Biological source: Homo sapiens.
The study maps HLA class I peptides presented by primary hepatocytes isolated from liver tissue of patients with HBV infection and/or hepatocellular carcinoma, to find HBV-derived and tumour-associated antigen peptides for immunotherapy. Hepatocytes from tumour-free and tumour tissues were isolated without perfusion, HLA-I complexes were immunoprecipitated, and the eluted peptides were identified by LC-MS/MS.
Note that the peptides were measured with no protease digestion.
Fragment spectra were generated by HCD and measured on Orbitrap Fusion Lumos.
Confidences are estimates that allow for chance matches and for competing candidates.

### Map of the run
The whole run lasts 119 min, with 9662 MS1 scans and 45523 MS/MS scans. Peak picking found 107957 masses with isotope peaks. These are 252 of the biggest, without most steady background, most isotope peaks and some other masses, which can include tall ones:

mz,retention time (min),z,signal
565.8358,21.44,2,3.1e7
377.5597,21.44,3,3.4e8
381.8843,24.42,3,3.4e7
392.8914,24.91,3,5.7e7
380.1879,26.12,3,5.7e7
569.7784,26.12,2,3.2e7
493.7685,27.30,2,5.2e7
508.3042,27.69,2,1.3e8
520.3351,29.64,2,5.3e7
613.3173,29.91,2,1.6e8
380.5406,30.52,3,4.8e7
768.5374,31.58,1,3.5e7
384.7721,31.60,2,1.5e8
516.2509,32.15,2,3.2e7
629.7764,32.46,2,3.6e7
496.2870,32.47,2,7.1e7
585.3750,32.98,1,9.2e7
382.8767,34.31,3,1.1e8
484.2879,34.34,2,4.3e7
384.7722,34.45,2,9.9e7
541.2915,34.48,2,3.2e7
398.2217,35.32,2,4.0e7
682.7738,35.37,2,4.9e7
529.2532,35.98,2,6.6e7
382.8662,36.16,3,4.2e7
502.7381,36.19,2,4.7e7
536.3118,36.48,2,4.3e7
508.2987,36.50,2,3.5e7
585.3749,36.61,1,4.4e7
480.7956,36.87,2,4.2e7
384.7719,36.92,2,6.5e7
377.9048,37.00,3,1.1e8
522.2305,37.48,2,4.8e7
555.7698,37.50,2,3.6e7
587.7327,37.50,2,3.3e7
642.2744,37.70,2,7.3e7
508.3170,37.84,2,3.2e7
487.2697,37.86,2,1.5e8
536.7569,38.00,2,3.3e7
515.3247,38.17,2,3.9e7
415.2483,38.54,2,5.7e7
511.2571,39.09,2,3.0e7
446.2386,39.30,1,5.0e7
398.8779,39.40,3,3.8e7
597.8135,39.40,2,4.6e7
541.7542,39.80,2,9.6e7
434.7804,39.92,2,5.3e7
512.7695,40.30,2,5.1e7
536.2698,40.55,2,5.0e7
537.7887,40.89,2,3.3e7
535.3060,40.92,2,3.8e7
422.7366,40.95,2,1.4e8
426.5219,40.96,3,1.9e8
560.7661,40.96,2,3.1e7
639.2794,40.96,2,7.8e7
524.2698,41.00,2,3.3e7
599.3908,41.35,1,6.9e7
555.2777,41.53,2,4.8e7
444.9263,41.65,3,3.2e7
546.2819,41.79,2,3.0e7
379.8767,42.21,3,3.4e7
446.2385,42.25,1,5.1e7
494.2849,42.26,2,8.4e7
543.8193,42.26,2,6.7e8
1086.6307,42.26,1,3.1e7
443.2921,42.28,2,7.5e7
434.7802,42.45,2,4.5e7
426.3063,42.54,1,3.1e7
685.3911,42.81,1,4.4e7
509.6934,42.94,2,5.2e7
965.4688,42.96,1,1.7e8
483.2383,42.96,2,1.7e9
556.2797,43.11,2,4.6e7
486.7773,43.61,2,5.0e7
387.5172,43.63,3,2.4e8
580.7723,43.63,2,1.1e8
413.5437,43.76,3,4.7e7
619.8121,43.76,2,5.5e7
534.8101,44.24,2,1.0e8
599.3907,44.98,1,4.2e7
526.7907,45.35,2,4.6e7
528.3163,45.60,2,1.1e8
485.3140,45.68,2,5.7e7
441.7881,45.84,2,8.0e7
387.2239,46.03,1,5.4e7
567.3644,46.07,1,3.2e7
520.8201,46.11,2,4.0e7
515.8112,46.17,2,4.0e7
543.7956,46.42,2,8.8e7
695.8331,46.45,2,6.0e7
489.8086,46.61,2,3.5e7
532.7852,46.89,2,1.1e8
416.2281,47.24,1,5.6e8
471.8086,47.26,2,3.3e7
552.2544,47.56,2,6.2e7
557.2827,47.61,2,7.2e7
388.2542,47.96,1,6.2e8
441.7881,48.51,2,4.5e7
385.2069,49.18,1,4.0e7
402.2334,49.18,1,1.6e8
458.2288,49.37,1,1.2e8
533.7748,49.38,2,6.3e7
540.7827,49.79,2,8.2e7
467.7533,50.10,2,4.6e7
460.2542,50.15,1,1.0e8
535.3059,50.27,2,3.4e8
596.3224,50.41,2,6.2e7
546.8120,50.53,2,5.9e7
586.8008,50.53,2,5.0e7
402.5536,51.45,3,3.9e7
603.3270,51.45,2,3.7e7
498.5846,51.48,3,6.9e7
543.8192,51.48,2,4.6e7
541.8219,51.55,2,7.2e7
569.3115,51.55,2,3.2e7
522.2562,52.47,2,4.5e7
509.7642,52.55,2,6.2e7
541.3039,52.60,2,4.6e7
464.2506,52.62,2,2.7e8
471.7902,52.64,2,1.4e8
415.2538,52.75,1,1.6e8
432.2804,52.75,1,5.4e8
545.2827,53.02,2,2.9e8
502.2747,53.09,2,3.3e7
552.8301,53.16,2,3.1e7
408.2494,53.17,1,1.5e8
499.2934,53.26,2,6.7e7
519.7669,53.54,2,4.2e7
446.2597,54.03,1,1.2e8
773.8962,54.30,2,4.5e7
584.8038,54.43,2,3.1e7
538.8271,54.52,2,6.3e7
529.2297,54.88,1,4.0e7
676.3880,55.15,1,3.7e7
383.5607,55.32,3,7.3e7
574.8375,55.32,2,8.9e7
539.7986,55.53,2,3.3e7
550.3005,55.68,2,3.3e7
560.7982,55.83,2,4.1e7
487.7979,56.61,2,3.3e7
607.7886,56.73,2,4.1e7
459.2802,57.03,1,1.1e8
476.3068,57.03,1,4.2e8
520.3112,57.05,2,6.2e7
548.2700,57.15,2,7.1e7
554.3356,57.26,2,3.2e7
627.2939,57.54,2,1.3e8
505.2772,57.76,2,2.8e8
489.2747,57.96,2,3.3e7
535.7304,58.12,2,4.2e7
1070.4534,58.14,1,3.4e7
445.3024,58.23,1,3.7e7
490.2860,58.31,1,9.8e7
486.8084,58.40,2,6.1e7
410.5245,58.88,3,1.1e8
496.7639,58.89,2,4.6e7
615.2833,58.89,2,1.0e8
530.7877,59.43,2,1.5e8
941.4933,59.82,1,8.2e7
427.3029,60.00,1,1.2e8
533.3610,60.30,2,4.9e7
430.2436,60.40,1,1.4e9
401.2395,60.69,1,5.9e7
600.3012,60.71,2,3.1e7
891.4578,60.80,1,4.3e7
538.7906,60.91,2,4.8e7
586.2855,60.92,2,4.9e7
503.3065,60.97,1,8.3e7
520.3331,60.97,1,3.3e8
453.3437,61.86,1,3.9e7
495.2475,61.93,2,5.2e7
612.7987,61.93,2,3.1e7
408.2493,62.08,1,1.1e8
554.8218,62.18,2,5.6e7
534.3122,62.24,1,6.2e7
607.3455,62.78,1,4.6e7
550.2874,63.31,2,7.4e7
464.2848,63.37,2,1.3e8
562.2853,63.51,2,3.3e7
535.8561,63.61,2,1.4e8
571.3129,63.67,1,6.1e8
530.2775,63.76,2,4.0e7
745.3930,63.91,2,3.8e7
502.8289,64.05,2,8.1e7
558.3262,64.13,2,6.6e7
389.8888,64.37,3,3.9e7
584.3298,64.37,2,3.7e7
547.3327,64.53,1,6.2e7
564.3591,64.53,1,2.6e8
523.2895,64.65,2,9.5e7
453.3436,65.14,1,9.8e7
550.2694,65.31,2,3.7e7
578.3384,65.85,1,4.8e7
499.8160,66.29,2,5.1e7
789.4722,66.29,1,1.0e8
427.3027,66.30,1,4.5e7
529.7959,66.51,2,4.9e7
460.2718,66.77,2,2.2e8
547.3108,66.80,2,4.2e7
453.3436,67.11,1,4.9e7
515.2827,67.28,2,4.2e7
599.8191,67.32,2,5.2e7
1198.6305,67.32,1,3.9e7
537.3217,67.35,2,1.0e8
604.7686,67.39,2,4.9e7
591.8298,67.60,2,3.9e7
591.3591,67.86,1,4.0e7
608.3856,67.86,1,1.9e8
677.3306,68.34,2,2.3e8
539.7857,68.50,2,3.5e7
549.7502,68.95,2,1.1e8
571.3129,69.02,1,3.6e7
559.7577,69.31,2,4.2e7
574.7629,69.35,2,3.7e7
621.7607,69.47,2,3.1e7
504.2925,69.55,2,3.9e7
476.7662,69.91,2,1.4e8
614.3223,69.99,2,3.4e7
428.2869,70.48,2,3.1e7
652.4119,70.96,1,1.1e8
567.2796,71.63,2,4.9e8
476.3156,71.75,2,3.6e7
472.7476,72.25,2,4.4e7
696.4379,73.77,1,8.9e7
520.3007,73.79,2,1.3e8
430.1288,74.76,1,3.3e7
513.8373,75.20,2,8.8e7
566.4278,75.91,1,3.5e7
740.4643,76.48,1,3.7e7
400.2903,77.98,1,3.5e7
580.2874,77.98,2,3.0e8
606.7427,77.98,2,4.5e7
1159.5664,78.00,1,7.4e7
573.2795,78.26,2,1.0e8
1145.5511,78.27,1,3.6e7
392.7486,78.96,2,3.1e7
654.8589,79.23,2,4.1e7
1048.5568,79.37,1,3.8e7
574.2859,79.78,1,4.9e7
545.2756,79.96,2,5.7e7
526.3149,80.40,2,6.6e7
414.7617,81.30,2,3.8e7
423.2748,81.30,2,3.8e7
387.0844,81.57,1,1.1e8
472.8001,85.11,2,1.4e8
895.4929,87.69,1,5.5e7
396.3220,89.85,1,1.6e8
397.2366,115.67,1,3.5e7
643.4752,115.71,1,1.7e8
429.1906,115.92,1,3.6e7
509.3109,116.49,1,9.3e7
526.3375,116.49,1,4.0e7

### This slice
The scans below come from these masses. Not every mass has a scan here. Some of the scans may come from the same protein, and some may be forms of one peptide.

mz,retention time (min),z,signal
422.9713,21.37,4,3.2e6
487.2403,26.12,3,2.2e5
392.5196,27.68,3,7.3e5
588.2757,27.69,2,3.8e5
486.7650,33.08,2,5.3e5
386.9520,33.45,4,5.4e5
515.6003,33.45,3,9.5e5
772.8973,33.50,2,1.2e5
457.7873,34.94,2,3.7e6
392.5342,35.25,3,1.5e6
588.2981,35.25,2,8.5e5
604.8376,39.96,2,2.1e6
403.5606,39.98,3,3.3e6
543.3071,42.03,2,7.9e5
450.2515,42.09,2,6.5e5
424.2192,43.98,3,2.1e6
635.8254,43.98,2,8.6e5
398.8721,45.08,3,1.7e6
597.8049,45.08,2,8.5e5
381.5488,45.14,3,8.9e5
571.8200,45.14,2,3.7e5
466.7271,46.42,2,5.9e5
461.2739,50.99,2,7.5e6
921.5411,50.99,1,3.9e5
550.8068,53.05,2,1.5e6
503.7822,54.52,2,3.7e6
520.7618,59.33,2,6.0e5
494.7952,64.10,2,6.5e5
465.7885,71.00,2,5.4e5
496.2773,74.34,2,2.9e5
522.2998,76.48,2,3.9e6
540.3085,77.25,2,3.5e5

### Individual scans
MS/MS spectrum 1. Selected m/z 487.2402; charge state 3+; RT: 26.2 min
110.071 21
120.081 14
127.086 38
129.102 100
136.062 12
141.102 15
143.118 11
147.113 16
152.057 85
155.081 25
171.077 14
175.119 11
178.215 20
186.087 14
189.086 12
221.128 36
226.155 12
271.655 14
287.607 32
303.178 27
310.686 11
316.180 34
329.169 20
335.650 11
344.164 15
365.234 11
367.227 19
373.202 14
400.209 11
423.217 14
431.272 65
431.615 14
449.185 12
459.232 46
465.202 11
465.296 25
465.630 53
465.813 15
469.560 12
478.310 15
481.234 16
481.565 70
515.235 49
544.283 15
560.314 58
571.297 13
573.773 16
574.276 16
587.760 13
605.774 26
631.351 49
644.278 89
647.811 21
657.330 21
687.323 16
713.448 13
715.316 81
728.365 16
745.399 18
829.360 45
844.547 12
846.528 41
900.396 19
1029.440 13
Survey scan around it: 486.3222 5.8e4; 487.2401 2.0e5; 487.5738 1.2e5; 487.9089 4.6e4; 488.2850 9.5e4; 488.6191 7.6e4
Proposed sequence: GRWDEANAEKQR
Reliability: 99%
Annotation:
| m/z | ion |
|---|---|
| 175.119 | y1 |
| 186.087 | internal AN |
| 271.655 | y4-H2O++ |
| 303.178 | y2 |
| 316.180 | y5++ |
| 373.202 | y6++ |
| 400.209 | b3 |
| 431.272 | y3 |
| 481.234 | precursor-H2O+++ |
| 481.565 | precursor-NH3+++ |
| 515.235 | b4 |
| 560.314 | y4 |
| 631.351 | y5 |
| 644.278 | b5 |
| 687.323 | a6 |
| 715.316 | b6 |
| 728.365 | y6-NH3 |
| 745.399 | y6 |
| 829.360 | b7 |
| 900.396 | b8 |
| 1029.440 | b9 |

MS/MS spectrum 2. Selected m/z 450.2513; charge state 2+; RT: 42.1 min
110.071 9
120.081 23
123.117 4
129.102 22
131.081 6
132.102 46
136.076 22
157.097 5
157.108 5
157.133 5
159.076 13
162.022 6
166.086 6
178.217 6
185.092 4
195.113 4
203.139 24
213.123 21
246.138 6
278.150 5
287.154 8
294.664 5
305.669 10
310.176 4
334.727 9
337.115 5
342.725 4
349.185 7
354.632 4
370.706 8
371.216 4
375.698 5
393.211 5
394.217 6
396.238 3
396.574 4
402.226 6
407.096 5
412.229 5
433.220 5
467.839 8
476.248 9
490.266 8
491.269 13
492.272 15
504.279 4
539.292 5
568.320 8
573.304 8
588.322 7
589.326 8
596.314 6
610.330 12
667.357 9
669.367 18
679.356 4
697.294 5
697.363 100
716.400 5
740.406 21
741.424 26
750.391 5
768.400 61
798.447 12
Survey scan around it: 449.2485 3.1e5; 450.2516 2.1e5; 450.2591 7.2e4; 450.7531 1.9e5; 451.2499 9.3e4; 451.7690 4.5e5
Proposed sequence: TGPRVGEAL
Reliability: 99%
Annotation:
| m/z | ion |
|---|---|
| 129.102 | internal VG-CO |
| 131.081 | a2 |
| 132.102 | y1 |
| 157.097 | internal VG |
| 159.076 | b2 |
| 203.139 | y2 |
| 349.185 | b7++ |
| 371.216 | y7++ |
| 375.698 | b8-H2O++ |
| 394.217 | b4-H2O |
| 412.229 | b4 |
| 539.292 | internal PRVGE |
| 568.320 | b6 |
| 610.330 | internal PRVGEA |
| 669.367 | a7 |
| 679.356 | b7-H2O |
| 697.363 | b7 |
| 740.406 | a8 |
| 741.424 | y7 |
| 750.391 | b8-H2O |
| 768.400 | b8 |
| 798.447 | y8 |

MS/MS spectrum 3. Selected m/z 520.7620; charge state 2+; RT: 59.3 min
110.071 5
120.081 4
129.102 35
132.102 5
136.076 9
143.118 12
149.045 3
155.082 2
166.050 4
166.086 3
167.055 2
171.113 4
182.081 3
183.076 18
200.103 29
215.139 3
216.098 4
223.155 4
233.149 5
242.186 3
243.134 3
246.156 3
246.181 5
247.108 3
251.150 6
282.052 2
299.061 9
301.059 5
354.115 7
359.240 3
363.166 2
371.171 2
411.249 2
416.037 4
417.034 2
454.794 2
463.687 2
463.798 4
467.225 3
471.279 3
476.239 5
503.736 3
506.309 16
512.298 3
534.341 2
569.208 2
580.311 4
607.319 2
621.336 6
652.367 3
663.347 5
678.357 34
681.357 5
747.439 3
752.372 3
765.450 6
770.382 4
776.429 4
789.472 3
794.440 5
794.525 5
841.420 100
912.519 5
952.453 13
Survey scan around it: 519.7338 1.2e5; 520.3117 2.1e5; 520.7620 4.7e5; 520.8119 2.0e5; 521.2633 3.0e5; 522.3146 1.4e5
Proposed sequence: AQYGDFLRA
Reliability: 99%
Annotation:
| m/z | ion |
|---|---|
| 120.081 | imm F |
| 136.076 | imm Y |
| 183.076 | b2-NH3 |
| 200.103 | b2 |
| 246.156 | y2 |
| 359.240 | y3 |
| 363.166 | b3 |
| 476.239 | b8++ |
| 506.309 | y4 |
| 621.336 | y5 |
| 678.357 | y6 |
| 841.420 | y7 |
| 952.453 | y8-NH3 |

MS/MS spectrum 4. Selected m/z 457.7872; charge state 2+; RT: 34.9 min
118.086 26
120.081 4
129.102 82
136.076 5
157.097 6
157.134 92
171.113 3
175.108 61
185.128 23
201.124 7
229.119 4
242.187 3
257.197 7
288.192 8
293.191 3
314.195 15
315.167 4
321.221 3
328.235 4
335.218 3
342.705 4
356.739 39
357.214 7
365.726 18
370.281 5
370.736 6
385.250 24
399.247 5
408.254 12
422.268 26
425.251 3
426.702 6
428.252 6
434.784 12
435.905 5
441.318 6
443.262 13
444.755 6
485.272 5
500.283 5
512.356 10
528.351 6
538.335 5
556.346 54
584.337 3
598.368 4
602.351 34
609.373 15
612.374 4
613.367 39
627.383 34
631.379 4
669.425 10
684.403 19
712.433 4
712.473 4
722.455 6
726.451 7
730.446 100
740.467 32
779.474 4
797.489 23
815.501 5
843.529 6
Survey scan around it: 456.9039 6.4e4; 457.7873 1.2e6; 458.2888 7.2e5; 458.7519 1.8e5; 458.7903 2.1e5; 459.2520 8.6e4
Proposed sequence: ALKKADIGV
Reliability: 99%
Annotation:
| m/z | ion |
|---|---|
| 118.086 | y1 |
| 157.097 | y2-H2O |
| 157.134 | a2 |
| 171.113 | internal IG |
| 175.108 | y2 |
| 185.128 | b2 |
| 201.124 | internal DI-CO |
| 229.119 | internal DI |
| 242.187 | internal LK |
| 257.197 | internal KK |
| 288.192 | y3 |
| 314.195 | b6++ |
| 315.167 | internal KAD |
| 328.235 | internal KKA |
| 357.214 | y7-NH3++ |
| 365.726 | y7++ |
| 370.281 | internal LKK |
| 370.736 | b7++ |
| 399.247 | b8++ |
| 422.268 | y8++ |
| 428.252 | internal KADI |
| 441.318 | b4 |
| 443.262 | internal KKAD |
| 512.356 | b5 |
| 584.337 | y6-H2O |
| 602.351 | y6 |
| 609.373 | b6-H2O |
| 627.383 | b6 |
| 712.433 | y7-H2O |
| 712.473 | a7 |
| 722.455 | b7-H2O |
| 730.446 | y7 |
| 740.467 | b7 |
| 779.474 | b8-H2O |
| 797.489 | b8 |
| 843.529 | y8 |

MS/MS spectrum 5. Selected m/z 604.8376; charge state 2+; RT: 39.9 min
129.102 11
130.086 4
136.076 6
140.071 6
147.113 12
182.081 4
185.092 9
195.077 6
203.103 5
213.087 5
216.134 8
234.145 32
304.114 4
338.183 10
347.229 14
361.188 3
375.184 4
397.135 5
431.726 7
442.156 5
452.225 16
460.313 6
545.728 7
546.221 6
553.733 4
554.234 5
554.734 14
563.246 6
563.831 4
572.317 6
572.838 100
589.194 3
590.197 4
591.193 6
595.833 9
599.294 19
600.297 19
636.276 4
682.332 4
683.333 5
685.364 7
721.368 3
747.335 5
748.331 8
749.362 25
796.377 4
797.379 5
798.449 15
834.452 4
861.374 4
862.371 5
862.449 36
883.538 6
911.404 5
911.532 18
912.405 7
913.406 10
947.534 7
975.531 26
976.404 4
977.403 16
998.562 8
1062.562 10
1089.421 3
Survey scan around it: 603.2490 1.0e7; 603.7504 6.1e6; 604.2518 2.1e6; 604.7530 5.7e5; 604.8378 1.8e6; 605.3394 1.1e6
Proposed sequence: SRM(ox)SASILLSK
Reliability: 99%
Annotation:
| m/z | ion |
|---|---|
| 129.102 | y1-H2O |
| 130.086 | y1-NH3 |
| 147.113 | y1 |
| 216.134 | y2-H2O |
| 234.145 | y2 |
| 347.229 | y3 |
| 375.184 | b7++ |
| 431.726 | b8++ |
| 460.313 | y4 |
| 572.838 | precursor-CH4SO++ |
| 595.833 | precursor-H2O++ |
| 636.276 | b6 |
| 685.364 | b7-CH4SO |
| 721.368 | a7 |
| 749.362 | b7 |
| 798.449 | b8-CH4SO |
| 834.452 | a8 |
| 862.449 | b8 |
| 911.532 | b9-CH4SO |
| 947.534 | a9 |
| 975.531 | b9 |
| 998.562 | b10-CH4SO |
| 1062.562 | b10 |

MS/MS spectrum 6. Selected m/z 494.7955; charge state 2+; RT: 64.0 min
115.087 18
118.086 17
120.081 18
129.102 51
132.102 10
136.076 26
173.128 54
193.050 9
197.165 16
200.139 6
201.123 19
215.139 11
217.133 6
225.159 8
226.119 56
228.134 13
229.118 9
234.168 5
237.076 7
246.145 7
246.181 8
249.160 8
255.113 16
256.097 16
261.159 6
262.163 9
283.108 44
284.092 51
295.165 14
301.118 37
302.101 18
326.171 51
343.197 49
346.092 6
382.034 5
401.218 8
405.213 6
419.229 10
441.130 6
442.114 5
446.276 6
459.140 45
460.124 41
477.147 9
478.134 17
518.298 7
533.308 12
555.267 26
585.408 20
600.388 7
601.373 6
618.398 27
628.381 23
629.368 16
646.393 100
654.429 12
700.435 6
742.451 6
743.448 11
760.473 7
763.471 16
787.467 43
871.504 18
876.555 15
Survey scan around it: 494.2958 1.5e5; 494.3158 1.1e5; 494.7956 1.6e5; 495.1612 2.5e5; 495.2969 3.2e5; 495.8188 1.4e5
Proposed sequence: KVFASLPQV
Reliability: 99%
Annotation:
| m/z | ion |
|---|---|
| 118.086 | y1 |
| 120.081 | imm F |
| 228.134 | y2-H2O |
| 229.118 | y2-NH3 |
| 246.145 | y2 |
| 326.171 | y3-NH3 |
| 343.197 | y3 |
| 405.213 | internal VFAS |
| 419.229 | internal FASL |
| 446.276 | b4 |
| 533.308 | b5 |
| 618.398 | a6 |
| 628.381 | b6-H2O |
| 629.368 | b6-NH3 |
| 646.393 | b6 |
| 743.448 | b7 |
| 871.504 | b8 |

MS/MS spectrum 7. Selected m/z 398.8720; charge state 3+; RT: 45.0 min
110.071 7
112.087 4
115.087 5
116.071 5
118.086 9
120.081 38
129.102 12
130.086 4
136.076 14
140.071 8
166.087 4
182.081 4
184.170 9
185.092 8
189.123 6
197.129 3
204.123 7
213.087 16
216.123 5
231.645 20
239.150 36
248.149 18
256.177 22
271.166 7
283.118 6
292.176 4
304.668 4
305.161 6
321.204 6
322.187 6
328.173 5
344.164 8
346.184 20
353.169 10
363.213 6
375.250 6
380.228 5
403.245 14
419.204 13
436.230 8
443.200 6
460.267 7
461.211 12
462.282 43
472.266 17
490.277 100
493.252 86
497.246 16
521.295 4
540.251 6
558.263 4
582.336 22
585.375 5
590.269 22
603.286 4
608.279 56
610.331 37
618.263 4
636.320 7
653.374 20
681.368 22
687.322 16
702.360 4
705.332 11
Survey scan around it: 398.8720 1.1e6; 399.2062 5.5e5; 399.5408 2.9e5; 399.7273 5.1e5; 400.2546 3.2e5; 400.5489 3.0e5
Proposed sequence: VRFSPDGNRF
Reliability: 99%
Annotation:
| m/z | ion |
|---|---|
| 112.087 | imm R-NH3 |
| 120.081 | b2-NH3++ |
| 166.087 | y1 |
| 185.092 | internal SP |
| 213.087 | internal PD |
| 239.150 | b2-NH3 |
| 256.177 | b2 |
| 305.161 | y2-NH3 |
| 322.187 | y2 |
| 328.173 | internal GNR |
| 344.164 | y6-H2O++ |
| 353.169 | y6++ |
| 375.250 | a3 |
| 403.245 | b3 |
| 419.204 | y3-NH3 |
| 436.230 | y3 |
| 443.200 | internal DGNR |
| 461.211 | y8-H2O++ |
| 462.282 | a4 |
| 472.266 | b4-H2O |
| 490.277 | b4 |
| 493.252 | y4 |
| 540.251 | internal PDGNR |
| 590.269 | y5-H2O |
| 608.279 | y5 |
| 687.322 | y6-H2O |
| 702.360 | b6 |
| 705.332 | y6 |

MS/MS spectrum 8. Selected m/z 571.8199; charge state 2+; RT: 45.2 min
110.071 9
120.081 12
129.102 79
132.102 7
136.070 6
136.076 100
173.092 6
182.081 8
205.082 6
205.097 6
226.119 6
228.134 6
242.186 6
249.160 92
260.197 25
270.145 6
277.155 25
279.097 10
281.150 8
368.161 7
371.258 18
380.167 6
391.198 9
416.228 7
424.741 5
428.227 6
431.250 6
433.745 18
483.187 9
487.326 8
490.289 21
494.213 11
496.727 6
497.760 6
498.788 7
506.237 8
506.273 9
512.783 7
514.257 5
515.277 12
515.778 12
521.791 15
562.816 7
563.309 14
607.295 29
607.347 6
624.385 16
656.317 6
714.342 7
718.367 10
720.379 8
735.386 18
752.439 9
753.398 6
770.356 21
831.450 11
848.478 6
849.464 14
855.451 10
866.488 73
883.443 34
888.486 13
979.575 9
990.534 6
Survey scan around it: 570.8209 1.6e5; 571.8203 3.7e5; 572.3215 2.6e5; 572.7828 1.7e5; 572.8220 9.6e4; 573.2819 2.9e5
Proposed sequence: YLNQHNLKI
Reliability: 99%
Annotation:
| m/z | ion |
|---|---|
| 110.071 | imm H |
| 132.102 | y1 |
| 136.076 | imm Y |
| 228.134 | internal LN |
| 242.186 | y2-H2O |
| 249.160 | a2 |
| 260.197 | y2 |
| 277.155 | b2 |
| 380.167 | internal NQH |
| 391.198 | b3 |
| 433.745 | y7++ |
| 487.326 | y4 |
| 490.289 | y8++ |
| 494.213 | internal NQHN |
| 497.760 | b8-NH3++ |
| 506.273 | b8++ |
| 562.816 | precursor-H2O++ |
| 563.309 | precursor-NH3++ |
| 624.385 | y5 |
| 656.317 | b5 |
| 752.439 | y6 |
| 770.356 | b6 |
| 849.464 | y7-NH3 |
| 855.451 | a7 |
| 866.488 | y7 |
| 883.443 | b7 |
| 979.575 | y8 |

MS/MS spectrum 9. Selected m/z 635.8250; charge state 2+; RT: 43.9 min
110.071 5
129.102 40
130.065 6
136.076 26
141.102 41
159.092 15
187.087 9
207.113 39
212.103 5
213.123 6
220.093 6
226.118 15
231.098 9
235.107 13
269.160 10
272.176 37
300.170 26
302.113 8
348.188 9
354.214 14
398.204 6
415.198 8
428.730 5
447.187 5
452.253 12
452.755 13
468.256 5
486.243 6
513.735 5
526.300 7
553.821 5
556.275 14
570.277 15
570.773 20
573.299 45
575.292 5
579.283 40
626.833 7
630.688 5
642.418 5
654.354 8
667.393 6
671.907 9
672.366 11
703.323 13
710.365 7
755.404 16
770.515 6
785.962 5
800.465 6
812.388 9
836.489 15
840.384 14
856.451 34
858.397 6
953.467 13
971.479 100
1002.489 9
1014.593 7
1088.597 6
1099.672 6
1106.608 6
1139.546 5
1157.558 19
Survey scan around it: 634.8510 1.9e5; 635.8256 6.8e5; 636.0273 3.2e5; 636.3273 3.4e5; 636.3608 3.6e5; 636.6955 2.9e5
Proposed sequence: IWDTTQKEHL
Reliability: 99%
Annotation:
| m/z | ion |
|---|---|
| 110.071 | imm H |
| 159.092 | imm W |
| 269.160 | y2 |
| 272.176 | a2 |
| 300.170 | b2 |
| 302.113 | internal WD |
| 398.204 | y3 |
| 415.198 | b3 |
| 428.730 | y7++ |
| 486.243 | y8++ |
| 526.300 | y4 |
| 570.277 | b9++ |
| 570.773 | y9-NH3++ |
| 579.283 | y9++ |
| 654.354 | y5 |
| 755.404 | y6 |
| 856.451 | y7 |
| 953.467 | y8-H2O |
| 971.479 | y8 |
| 1002.489 | b8 |
| 1139.546 | b9 |
| 1157.558 | y9 |

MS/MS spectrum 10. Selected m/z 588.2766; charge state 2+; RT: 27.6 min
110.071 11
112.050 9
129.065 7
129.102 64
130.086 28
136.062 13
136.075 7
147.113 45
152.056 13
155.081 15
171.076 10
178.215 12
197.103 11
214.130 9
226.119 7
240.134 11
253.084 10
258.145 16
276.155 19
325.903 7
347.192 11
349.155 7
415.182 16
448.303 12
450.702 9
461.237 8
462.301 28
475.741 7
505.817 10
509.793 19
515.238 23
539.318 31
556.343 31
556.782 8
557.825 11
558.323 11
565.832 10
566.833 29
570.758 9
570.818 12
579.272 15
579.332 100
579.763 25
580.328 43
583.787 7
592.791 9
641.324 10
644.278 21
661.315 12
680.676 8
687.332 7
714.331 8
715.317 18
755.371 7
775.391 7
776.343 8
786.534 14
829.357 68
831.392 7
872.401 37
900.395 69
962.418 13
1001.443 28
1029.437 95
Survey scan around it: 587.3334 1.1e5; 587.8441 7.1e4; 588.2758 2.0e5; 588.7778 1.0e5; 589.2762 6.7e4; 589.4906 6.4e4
Against scan 1, the neutral mass is about 284.16 Da lighter. The peaks in common include that scan's b4, b5, b6, b7, b8 and b9. Shifted by that mass: that scan's y3 to 147.113 (y1 here), y4 to 276.155 (y2 here), y5 to 347.192 (y3 here), y6 to 461.237 (y4 here).
Proposed sequence: GRWDEANAEK
Reliability: 99%
Annotation:
| m/z | ion |
|---|---|
| 129.102 | y1-H2O |
| 130.086 | y1-NH3 |
| 147.113 | y1 |
| 197.103 | b2-NH3 |
| 214.130 | b2 |
| 258.145 | y2-H2O |
| 276.155 | y2 |
| 347.192 | y3 |
| 349.155 | b6-H2O++ |
| 415.182 | b7++ |
| 450.702 | b8++ |
| 461.237 | y4 |
| 515.238 | b4 |
| 579.272 | precursor-H2O++ |
| 579.763 | precursor-NH3++ |
| 644.278 | b5 |
| 661.315 | y6 |
| 715.317 | b6 |
| 776.343 | y7 |
| 829.357 | b7 |
| 872.401 | a8 |
| 900.395 | b8 |
| 962.418 | y8 |
| 1001.443 | a9 |
| 1029.437 | b9 |

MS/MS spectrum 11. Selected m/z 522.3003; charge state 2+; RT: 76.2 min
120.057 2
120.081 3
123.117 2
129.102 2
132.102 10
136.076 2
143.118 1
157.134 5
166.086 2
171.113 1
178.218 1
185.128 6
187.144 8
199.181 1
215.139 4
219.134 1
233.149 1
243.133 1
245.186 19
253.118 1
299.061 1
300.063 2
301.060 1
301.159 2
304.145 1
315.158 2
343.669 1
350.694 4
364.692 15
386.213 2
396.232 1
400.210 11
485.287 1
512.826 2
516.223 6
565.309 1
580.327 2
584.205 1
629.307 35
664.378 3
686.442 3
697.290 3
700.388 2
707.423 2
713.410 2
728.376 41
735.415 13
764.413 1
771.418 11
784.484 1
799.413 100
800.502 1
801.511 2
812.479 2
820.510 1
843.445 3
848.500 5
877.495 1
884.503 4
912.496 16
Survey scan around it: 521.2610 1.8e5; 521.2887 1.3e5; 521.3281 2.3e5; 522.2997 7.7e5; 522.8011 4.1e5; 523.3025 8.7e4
Proposed sequence: M(ox)RPDIVALL
Reliability: 99%
Annotation:
| m/z | ion |
|---|---|
| 132.102 | y1 |
| 143.118 | internal VA-CO |
| 157.134 | internal AL-CO |
| 171.113 | internal VA |
| 185.128 | internal AL |
| 245.186 | y2 |
| 304.145 | b2 |
| 315.158 | b5++ |
| 364.692 | b6++ |
| 400.210 | b7++ |
| 516.223 | b4 |
| 565.309 | b5-CH4SO |
| 629.307 | b5 |
| 664.378 | b6-CH4SO |
| 728.376 | b6 |
| 735.415 | b7-CH4SO |
| 771.418 | a7 |
| 799.413 | b7 |
| 848.500 | b8-CH4SO |
| 884.503 | a8 |
| 912.496 | b8 |

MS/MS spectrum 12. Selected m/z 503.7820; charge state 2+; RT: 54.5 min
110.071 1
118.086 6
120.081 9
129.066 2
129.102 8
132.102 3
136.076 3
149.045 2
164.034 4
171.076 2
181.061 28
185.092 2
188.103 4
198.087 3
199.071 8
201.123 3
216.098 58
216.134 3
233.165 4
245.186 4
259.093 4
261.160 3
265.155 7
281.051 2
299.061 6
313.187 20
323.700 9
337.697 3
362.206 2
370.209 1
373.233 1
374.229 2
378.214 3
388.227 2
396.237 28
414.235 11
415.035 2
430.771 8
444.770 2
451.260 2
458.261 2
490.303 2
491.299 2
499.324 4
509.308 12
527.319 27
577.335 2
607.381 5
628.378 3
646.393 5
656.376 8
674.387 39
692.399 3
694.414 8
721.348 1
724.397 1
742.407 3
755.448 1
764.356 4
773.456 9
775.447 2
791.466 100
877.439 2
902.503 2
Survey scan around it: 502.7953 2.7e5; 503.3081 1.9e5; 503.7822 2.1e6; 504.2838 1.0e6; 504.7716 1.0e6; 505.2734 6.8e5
Proposed sequence: SQPSKTLFV
Reliability: 99%
Annotation:
| m/z | ion |
|---|---|
| 118.086 | y1 |
| 120.081 | imm F |
| 185.092 | internal PS |
| 188.103 | a2 |
| 198.087 | b2-H2O |
| 199.071 | b2-NH3 |
| 216.098 | b2 |
| 216.134 | internal SK |
| 233.165 | internal LF-CO |
| 261.160 | internal LF |
| 265.155 | y2 |
| 313.187 | internal PSK |
| 362.206 | internal TLF |
| 396.237 | y7++ |
| 414.235 | internal PSKT |
| 451.260 | y8-H2O++ |
| 490.303 | internal KTLF |
| 527.319 | internal PSKTL |
| 607.381 | y5 |
| 674.387 | internal PSKTLF |
| 694.414 | y6 |
| 724.397 | b7-H2O |
| 742.407 | b7 |
| 773.456 | y7-H2O |
| 791.466 | y7 |
| 902.503 | y8-NH3 |

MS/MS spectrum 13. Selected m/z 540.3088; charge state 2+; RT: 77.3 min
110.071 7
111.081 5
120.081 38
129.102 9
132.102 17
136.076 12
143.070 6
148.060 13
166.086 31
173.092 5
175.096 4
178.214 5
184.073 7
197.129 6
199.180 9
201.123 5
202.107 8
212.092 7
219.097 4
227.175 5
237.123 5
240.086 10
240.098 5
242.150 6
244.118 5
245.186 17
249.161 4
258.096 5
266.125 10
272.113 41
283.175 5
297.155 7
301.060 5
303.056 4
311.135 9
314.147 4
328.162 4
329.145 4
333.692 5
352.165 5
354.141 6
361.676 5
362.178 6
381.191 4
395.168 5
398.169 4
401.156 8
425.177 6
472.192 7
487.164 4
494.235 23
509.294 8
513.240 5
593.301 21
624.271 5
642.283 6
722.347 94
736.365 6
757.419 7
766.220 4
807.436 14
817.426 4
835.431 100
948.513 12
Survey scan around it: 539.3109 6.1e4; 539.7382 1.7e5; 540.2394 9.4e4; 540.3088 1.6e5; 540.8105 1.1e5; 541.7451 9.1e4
Proposed sequence: HQEVVELLI
Reliability: 99%
Annotation:
| m/z | ion |
|---|---|
| 110.071 | imm H |
| 132.102 | y1 |
| 227.175 | y2-H2O |
| 245.186 | y2 |
| 266.125 | b2 |
| 297.155 | b5++ |
| 361.676 | b6++ |
| 395.168 | b3 |
| 494.235 | b4 |
| 593.301 | b5 |
| 722.347 | b6 |
| 807.436 | a7 |
| 817.426 | b7-H2O |
| 835.431 | b7 |
| 948.513 | b8 |

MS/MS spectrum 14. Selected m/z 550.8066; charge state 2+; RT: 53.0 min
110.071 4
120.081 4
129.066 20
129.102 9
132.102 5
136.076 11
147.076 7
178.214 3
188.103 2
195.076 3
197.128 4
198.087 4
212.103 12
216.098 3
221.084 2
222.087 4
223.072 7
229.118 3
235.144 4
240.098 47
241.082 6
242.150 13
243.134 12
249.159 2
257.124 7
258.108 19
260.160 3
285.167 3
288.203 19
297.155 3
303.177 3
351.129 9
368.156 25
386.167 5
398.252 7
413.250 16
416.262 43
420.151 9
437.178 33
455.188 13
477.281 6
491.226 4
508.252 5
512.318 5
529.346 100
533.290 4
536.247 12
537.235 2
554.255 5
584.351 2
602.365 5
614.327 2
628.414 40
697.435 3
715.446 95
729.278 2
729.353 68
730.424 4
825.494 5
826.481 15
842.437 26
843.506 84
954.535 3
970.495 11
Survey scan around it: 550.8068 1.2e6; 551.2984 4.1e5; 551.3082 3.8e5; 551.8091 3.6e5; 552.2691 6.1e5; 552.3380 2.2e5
Proposed sequence: EQQSVLQRI
Reliability: 99%
Annotation:
| m/z | ion |
|---|---|
| 132.102 | y1 |
| 188.103 | internal QS-CO |
| 198.087 | internal QS-H2O |
| 216.098 | internal QS |
| 240.098 | b2-H2O |
| 241.082 | b2-NH3 |
| 242.150 | internal LQ |
| 257.124 | internal QQ |
| 258.108 | b2 |
| 285.167 | internal QR |
| 288.203 | y2 |
| 368.156 | b3-H2O |
| 386.167 | b3 |
| 398.252 | y3-H2O |
| 413.250 | y7-H2O++ |
| 416.262 | y3 |
| 455.188 | b4-H2O |
| 477.281 | y8-H2O++ |
| 512.318 | y4-NH3 |
| 529.346 | y4 |
| 554.255 | b5-H2O |
| 628.414 | y5 |
| 697.435 | y6-H2O |
| 715.446 | y6 |
| 825.494 | y7-H2O |
| 826.481 | y7-NH3 |
| 843.506 | y7 |
| 954.535 | y8-NH3 |

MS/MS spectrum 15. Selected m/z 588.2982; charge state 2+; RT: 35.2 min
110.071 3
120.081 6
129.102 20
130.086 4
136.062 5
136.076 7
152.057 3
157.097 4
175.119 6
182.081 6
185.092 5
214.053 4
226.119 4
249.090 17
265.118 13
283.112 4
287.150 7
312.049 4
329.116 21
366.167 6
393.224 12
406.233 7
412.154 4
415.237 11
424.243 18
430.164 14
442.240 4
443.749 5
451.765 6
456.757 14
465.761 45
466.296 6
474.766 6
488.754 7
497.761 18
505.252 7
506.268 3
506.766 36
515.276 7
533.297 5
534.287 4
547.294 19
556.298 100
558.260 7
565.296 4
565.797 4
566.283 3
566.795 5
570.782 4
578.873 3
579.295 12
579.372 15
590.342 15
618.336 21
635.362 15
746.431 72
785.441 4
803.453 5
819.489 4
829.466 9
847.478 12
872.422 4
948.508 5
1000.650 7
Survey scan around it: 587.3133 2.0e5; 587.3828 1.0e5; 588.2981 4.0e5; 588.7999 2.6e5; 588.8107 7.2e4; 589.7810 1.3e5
Proposed sequence: FRSNIKTM(ox)Y
Reliability: 99%
Annotation:
| m/z | ion |
|---|---|
| 120.081 | imm F |
| 136.076 | imm Y |
| 182.081 | y1 |
| 265.118 | y2-CH4SO |
| 287.150 | b2-NH3 |
| 329.116 | y2 |
| 366.167 | y3-CH4SO |
| 412.154 | y3-H2O |
| 415.237 | b7-H2O++ |
| 424.243 | b7++ |
| 430.164 | y3 |
| 488.754 | b8-H2O++ |
| 497.761 | b8++ |
| 505.252 | b4 |
| 556.298 | precursor-CH4SO++ |
| 558.260 | y4 |
| 579.295 | precursor-H2O++ |
| 590.342 | a5 |
| 618.336 | b5 |
| 746.431 | b6 |
| 819.489 | a7 |
| 829.466 | b7-H2O |
| 847.478 | b7 |
| 872.422 | y7 |

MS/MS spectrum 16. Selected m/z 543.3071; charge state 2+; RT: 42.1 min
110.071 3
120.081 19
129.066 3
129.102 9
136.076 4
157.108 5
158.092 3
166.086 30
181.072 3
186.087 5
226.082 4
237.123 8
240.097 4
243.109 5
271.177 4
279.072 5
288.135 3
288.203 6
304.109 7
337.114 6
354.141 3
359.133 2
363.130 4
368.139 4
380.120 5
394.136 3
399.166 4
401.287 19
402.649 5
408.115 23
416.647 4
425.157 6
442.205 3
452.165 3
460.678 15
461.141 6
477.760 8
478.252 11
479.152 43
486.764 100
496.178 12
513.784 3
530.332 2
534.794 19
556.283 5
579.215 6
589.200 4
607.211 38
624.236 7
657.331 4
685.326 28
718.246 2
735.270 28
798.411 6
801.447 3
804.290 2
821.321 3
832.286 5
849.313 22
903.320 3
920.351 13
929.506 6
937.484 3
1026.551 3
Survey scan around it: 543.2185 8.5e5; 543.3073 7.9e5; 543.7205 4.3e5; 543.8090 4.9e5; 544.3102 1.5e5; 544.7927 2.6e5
Proposed sequence: RQAAEEIRI
Reliability: 98%
Annotation:
| m/z | ion |
|---|---|
| 271.177 | y2-NH3 |
| 288.203 | y2 |
| 401.287 | y3 |
| 477.760 | b8++ |
| 530.332 | y4 |
| 534.794 | precursor-NH3++ |
| 556.283 | b5 |
| 657.331 | a6 |
| 685.326 | b6 |
| 798.411 | b7 |
| 801.447 | y7 |
| 929.506 | y8 |
| 937.484 | b8-NH3 |

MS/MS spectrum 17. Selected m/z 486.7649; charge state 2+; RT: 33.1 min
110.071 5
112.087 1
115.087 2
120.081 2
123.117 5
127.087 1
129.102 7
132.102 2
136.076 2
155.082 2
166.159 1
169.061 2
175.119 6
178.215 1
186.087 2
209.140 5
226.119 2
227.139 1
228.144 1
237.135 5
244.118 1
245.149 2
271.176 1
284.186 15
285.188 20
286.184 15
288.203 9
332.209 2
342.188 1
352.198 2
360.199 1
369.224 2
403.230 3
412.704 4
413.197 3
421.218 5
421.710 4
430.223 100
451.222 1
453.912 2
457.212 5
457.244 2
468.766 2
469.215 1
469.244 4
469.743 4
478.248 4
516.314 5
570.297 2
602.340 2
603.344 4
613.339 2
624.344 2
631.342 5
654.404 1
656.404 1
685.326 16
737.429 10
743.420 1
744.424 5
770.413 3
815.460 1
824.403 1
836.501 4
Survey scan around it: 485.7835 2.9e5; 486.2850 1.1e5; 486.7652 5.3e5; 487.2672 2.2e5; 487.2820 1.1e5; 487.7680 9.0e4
Proposed sequence: GQRDLDRI
Reliability: 99%
Annotation:
| m/z | ion |
|---|---|
| 112.087 | imm R-NH3 |
| 132.102 | y1 |
| 169.061 | b2-NH3 |
| 186.087 | b2 |
| 271.176 | y2-NH3 |
| 288.203 | y2 |
| 342.188 | b3 |
| 403.230 | y3 |
| 412.704 | b7-NH3++ |
| 421.218 | b7++ |
| 457.212 | b4 |
| 478.248 | precursor-NH3++ |
| 516.314 | y4 |
| 570.297 | b5 |
| 631.342 | y5 |
| 685.326 | b6 |
| 770.413 | y6-NH3 |
| 824.403 | b7-NH3 |

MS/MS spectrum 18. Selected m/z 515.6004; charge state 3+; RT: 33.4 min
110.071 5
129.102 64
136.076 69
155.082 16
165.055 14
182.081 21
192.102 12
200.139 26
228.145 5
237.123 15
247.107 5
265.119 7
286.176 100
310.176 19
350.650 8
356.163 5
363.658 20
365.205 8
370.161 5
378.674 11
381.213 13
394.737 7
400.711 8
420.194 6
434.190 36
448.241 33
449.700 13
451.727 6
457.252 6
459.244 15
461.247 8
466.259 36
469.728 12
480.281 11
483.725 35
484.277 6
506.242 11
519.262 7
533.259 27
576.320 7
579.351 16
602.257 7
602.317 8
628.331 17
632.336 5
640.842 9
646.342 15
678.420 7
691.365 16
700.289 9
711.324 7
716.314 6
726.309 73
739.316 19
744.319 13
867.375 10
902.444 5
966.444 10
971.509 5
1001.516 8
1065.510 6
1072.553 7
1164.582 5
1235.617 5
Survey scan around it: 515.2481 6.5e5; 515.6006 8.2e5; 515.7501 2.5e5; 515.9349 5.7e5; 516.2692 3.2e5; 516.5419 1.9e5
Proposed sequence: YTEHAHQVVVAKY
Reliability: 99%
Annotation:
| m/z | ion |
|---|---|
| 110.071 | imm H |
| 136.076 | imm Y |
| 182.081 | y1 |
| 237.123 | a2 |
| 247.107 | b2-H2O |
| 265.119 | b2 |
| 310.176 | y2 |
| 370.161 | b6++ |
| 381.213 | y3 |
| 434.190 | b7++ |
| 461.247 | y12+++ |
| 480.281 | y4 |
| 483.725 | b8++ |
| 533.259 | b9++ |
| 576.320 | y10++ |
| 579.351 | y5 |
| 602.257 | b5 |
| 640.842 | y11++ |
| 678.420 | y6 |
| 691.365 | y12++ |
| 711.324 | a6 |
| 739.316 | b6 |
| 867.375 | b7 |
| 966.444 | b8 |
| 1065.510 | b9 |
| 1164.582 | b10 |
| 1235.617 | b11 |

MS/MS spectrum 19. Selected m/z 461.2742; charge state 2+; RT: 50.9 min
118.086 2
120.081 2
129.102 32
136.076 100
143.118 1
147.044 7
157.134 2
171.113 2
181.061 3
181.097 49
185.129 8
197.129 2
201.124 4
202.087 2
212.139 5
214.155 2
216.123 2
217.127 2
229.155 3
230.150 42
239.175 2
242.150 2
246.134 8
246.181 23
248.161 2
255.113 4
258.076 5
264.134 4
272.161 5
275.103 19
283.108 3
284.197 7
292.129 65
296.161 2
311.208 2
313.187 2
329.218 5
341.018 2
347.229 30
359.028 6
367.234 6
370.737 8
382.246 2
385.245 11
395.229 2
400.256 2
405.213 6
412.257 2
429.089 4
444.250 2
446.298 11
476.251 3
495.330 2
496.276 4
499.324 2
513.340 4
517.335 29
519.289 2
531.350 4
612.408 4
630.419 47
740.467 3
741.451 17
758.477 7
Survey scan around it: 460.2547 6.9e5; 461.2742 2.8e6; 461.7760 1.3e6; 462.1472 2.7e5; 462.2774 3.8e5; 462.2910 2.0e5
Proposed sequence: YQIAVTKV
Reliability: 95%
Annotation:
| m/z | ion |
|---|---|
| 118.086 | y1 |
| 136.076 | imm Y |
| 143.118 | internal AV-CO |
| 157.134 | internal IA-CO |
| 171.113 | internal AV |
| 185.129 | internal IA |
| 201.124 | internal VT |
| 212.139 | internal TK-H2O |
| 214.155 | internal QI-CO |
| 229.155 | y2-NH3 |
| 230.150 | internal TK |
| 242.150 | internal QI |
| 246.181 | y2 |
| 264.134 | a2 |
| 272.161 | internal AVT |
| 275.103 | b2-NH3 |
| 284.197 | internal IAV |
| 292.129 | b2 |
| 313.187 | internal QIA |
| 329.218 | y3-H2O |
| 347.229 | y3 |
| 370.737 | y7-H2O++ |
| 385.245 | internal IAVT |
| 400.256 | internal AVTK |
| 405.213 | b3 |
| 412.257 | internal QIAV |
| 446.298 | y4 |
| 476.251 | b4 |
| 499.324 | y5-H2O |
| 517.335 | y5 |
| 612.408 | y6-H2O |
| 630.419 | y6 |
| 740.467 | y7-H2O |
| 741.451 | y7-NH3 |
| 758.477 | y7 |

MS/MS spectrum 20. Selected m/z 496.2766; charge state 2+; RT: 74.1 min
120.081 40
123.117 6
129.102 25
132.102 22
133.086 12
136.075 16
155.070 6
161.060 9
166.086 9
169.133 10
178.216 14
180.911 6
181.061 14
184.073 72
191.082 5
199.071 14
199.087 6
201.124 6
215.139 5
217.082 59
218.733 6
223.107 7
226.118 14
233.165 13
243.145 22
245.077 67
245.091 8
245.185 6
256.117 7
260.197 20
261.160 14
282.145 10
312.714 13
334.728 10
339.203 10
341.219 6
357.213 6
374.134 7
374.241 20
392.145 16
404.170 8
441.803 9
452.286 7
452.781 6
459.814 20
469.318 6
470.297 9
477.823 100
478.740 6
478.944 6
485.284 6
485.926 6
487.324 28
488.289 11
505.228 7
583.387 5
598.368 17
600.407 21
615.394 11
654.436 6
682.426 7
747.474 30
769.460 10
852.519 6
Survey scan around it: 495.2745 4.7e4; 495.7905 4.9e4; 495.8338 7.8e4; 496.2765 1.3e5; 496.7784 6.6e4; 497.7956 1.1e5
Proposed sequence: DEFLLNKI
Reliability: 99%
Annotation:
| m/z | ion |
|---|---|
| 120.081 | imm F |
| 132.102 | y1 |
| 217.082 | a2 |
| 245.077 | b2 |
| 260.197 | y2 |
| 341.219 | internal LLN |
| 357.213 | y3-NH3 |
| 374.134 | b3-H2O |
| 374.241 | y3 |
| 392.145 | b3 |
| 470.297 | y4-NH3 |
| 487.324 | y4 |
| 488.289 | internal FLLN |
| 505.228 | b4 |
| 583.387 | y5-NH3 |
| 600.407 | y5 |
| 747.474 | y6 |

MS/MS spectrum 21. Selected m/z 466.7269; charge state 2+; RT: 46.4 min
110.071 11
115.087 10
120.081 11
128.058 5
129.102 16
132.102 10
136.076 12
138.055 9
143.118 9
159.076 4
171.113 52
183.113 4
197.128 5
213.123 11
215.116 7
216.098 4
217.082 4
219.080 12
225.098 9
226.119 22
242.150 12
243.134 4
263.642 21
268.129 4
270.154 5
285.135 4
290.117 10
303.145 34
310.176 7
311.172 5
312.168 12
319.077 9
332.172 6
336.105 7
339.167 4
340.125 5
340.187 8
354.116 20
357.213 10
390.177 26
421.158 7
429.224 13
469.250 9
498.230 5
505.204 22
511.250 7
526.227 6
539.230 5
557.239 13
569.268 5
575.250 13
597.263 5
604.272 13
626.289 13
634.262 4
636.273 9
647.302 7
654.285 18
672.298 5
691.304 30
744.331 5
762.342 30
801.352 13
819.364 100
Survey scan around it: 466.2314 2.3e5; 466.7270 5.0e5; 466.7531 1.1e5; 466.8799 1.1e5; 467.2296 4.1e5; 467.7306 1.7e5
Proposed sequence: IGASVDSHF
Reliability: 99%
Annotation:
| m/z | ion |
|---|---|
| 110.071 | imm H |
| 120.081 | imm F |
| 143.118 | a2 |
| 159.076 | internal AS |
| 171.113 | b2 |
| 216.098 | internal GAS |
| 225.098 | internal SH |
| 242.150 | b3 |
| 285.135 | y2-H2O |
| 303.145 | y2 |
| 311.172 | b4-H2O |
| 340.125 | internal DSH |
| 390.177 | y3 |
| 505.204 | y4 |
| 604.272 | y5 |
| 691.304 | y6 |
| 744.331 | y7-H2O |
| 762.342 | y7 |
| 801.352 | y8-H2O |
| 819.364 | y8 |
Likely co-fragmented peptide: AM(ox)APTSPQI (2+), giving y1 132.102, b2 219.080, b3 290.117, y3 357.213, b6 575.250, b7 672.298

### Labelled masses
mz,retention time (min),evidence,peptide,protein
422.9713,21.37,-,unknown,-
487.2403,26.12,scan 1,GRWDEANAEKQR,OSBP
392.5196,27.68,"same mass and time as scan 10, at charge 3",GRWDEANAEK,OSBP
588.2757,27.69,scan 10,GRWDEANAEK,OSBP
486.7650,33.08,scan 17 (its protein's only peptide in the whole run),GQRDLDRI,RPS19 (rests on one peptide)
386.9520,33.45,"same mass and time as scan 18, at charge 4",YTEHAHQVVVAKY,WDR1
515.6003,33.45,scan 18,YTEHAHQVVVAKY,WDR1
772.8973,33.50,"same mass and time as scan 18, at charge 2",YTEHAHQVVVAKY,WDR1
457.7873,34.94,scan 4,ALKKADIGV,ATP1A1 (or a close relative)
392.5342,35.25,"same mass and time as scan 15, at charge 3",FRSNIKTM(ox)Y,MYO9B
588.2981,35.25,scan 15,FRSNIKTM(ox)Y,MYO9B
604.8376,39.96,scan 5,SRM(ox)SASILLSK,UNC45A
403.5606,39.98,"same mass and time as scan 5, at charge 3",SRM(ox)SASILLSK,UNC45A
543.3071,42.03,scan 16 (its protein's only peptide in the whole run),RQAAEEIRI,DYRK2 (or a close relative) (rests on one peptide)
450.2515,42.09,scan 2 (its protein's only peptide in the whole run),TGPRVGEAL,ALDH8A1 (rests on one peptide)
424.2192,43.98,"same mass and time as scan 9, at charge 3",IWDTTQKEHL,WDR1
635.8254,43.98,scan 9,IWDTTQKEHL,WDR1
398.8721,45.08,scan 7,VRFSPDGNRF,WDR1
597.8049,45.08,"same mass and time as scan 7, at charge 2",VRFSPDGNRF,WDR1
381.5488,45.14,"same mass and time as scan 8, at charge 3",YLNQHNLKI,MYO9B
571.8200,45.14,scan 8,YLNQHNLKI,MYO9B
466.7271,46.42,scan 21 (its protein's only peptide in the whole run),IGASVDSHF,PRDX1 (rests on one peptide)
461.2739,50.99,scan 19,YQIAVTKV,SMC1A (or a close relative)
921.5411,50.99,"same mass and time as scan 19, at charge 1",YQIAVTKV,SMC1A (or a close relative)
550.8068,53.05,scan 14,EQQSVLQRI,SMC1A
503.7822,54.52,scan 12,SQPSKTLFV,NCL
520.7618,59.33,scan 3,AQYGDFLRA,MYO9B
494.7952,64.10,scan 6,KVFASLPQV,WDR1
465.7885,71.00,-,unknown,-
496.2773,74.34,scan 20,DEFLLNKI,MYO9B
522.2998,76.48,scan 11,M(ox)RPDIVALL,MYO9B (or a close relative)
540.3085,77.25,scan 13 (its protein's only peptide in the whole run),HQEVVELLI,GABPB1 (rests on one peptide)

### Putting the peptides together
- Scans 1 and 10: 2 peptides of Oxysterol-binding protein 1 (OSBP, P22059). These scans cover residues 727-738 of its 807 residues.
- Scans 3, 8, 11, 15 and 20: 5 peptides of Unconventional myosin-IXb (MYO9B, Q13459). These scans cover residues 363-371, 655-663, 1515-1522, 1543-1551 and 1786-1794 of its 2157 residues. 1 of the peptides could also come from a close relative.
- Scans 6, 7, 9 and 18: 4 peptides of WD repeat-containing protein 1 (WDR1, O75083). These scans cover residues 7-15, 54-66, 84-93 and 195-204 of its 606 residues.
- Scans 14 and 19: 2 peptides of Structural maintenance of chromosomes protein 1A (SMC1A, Q14683). These scans cover residues 530-537 and 1012-1020 of its 1233 residues. 1 of the peptides could also come from a close relative.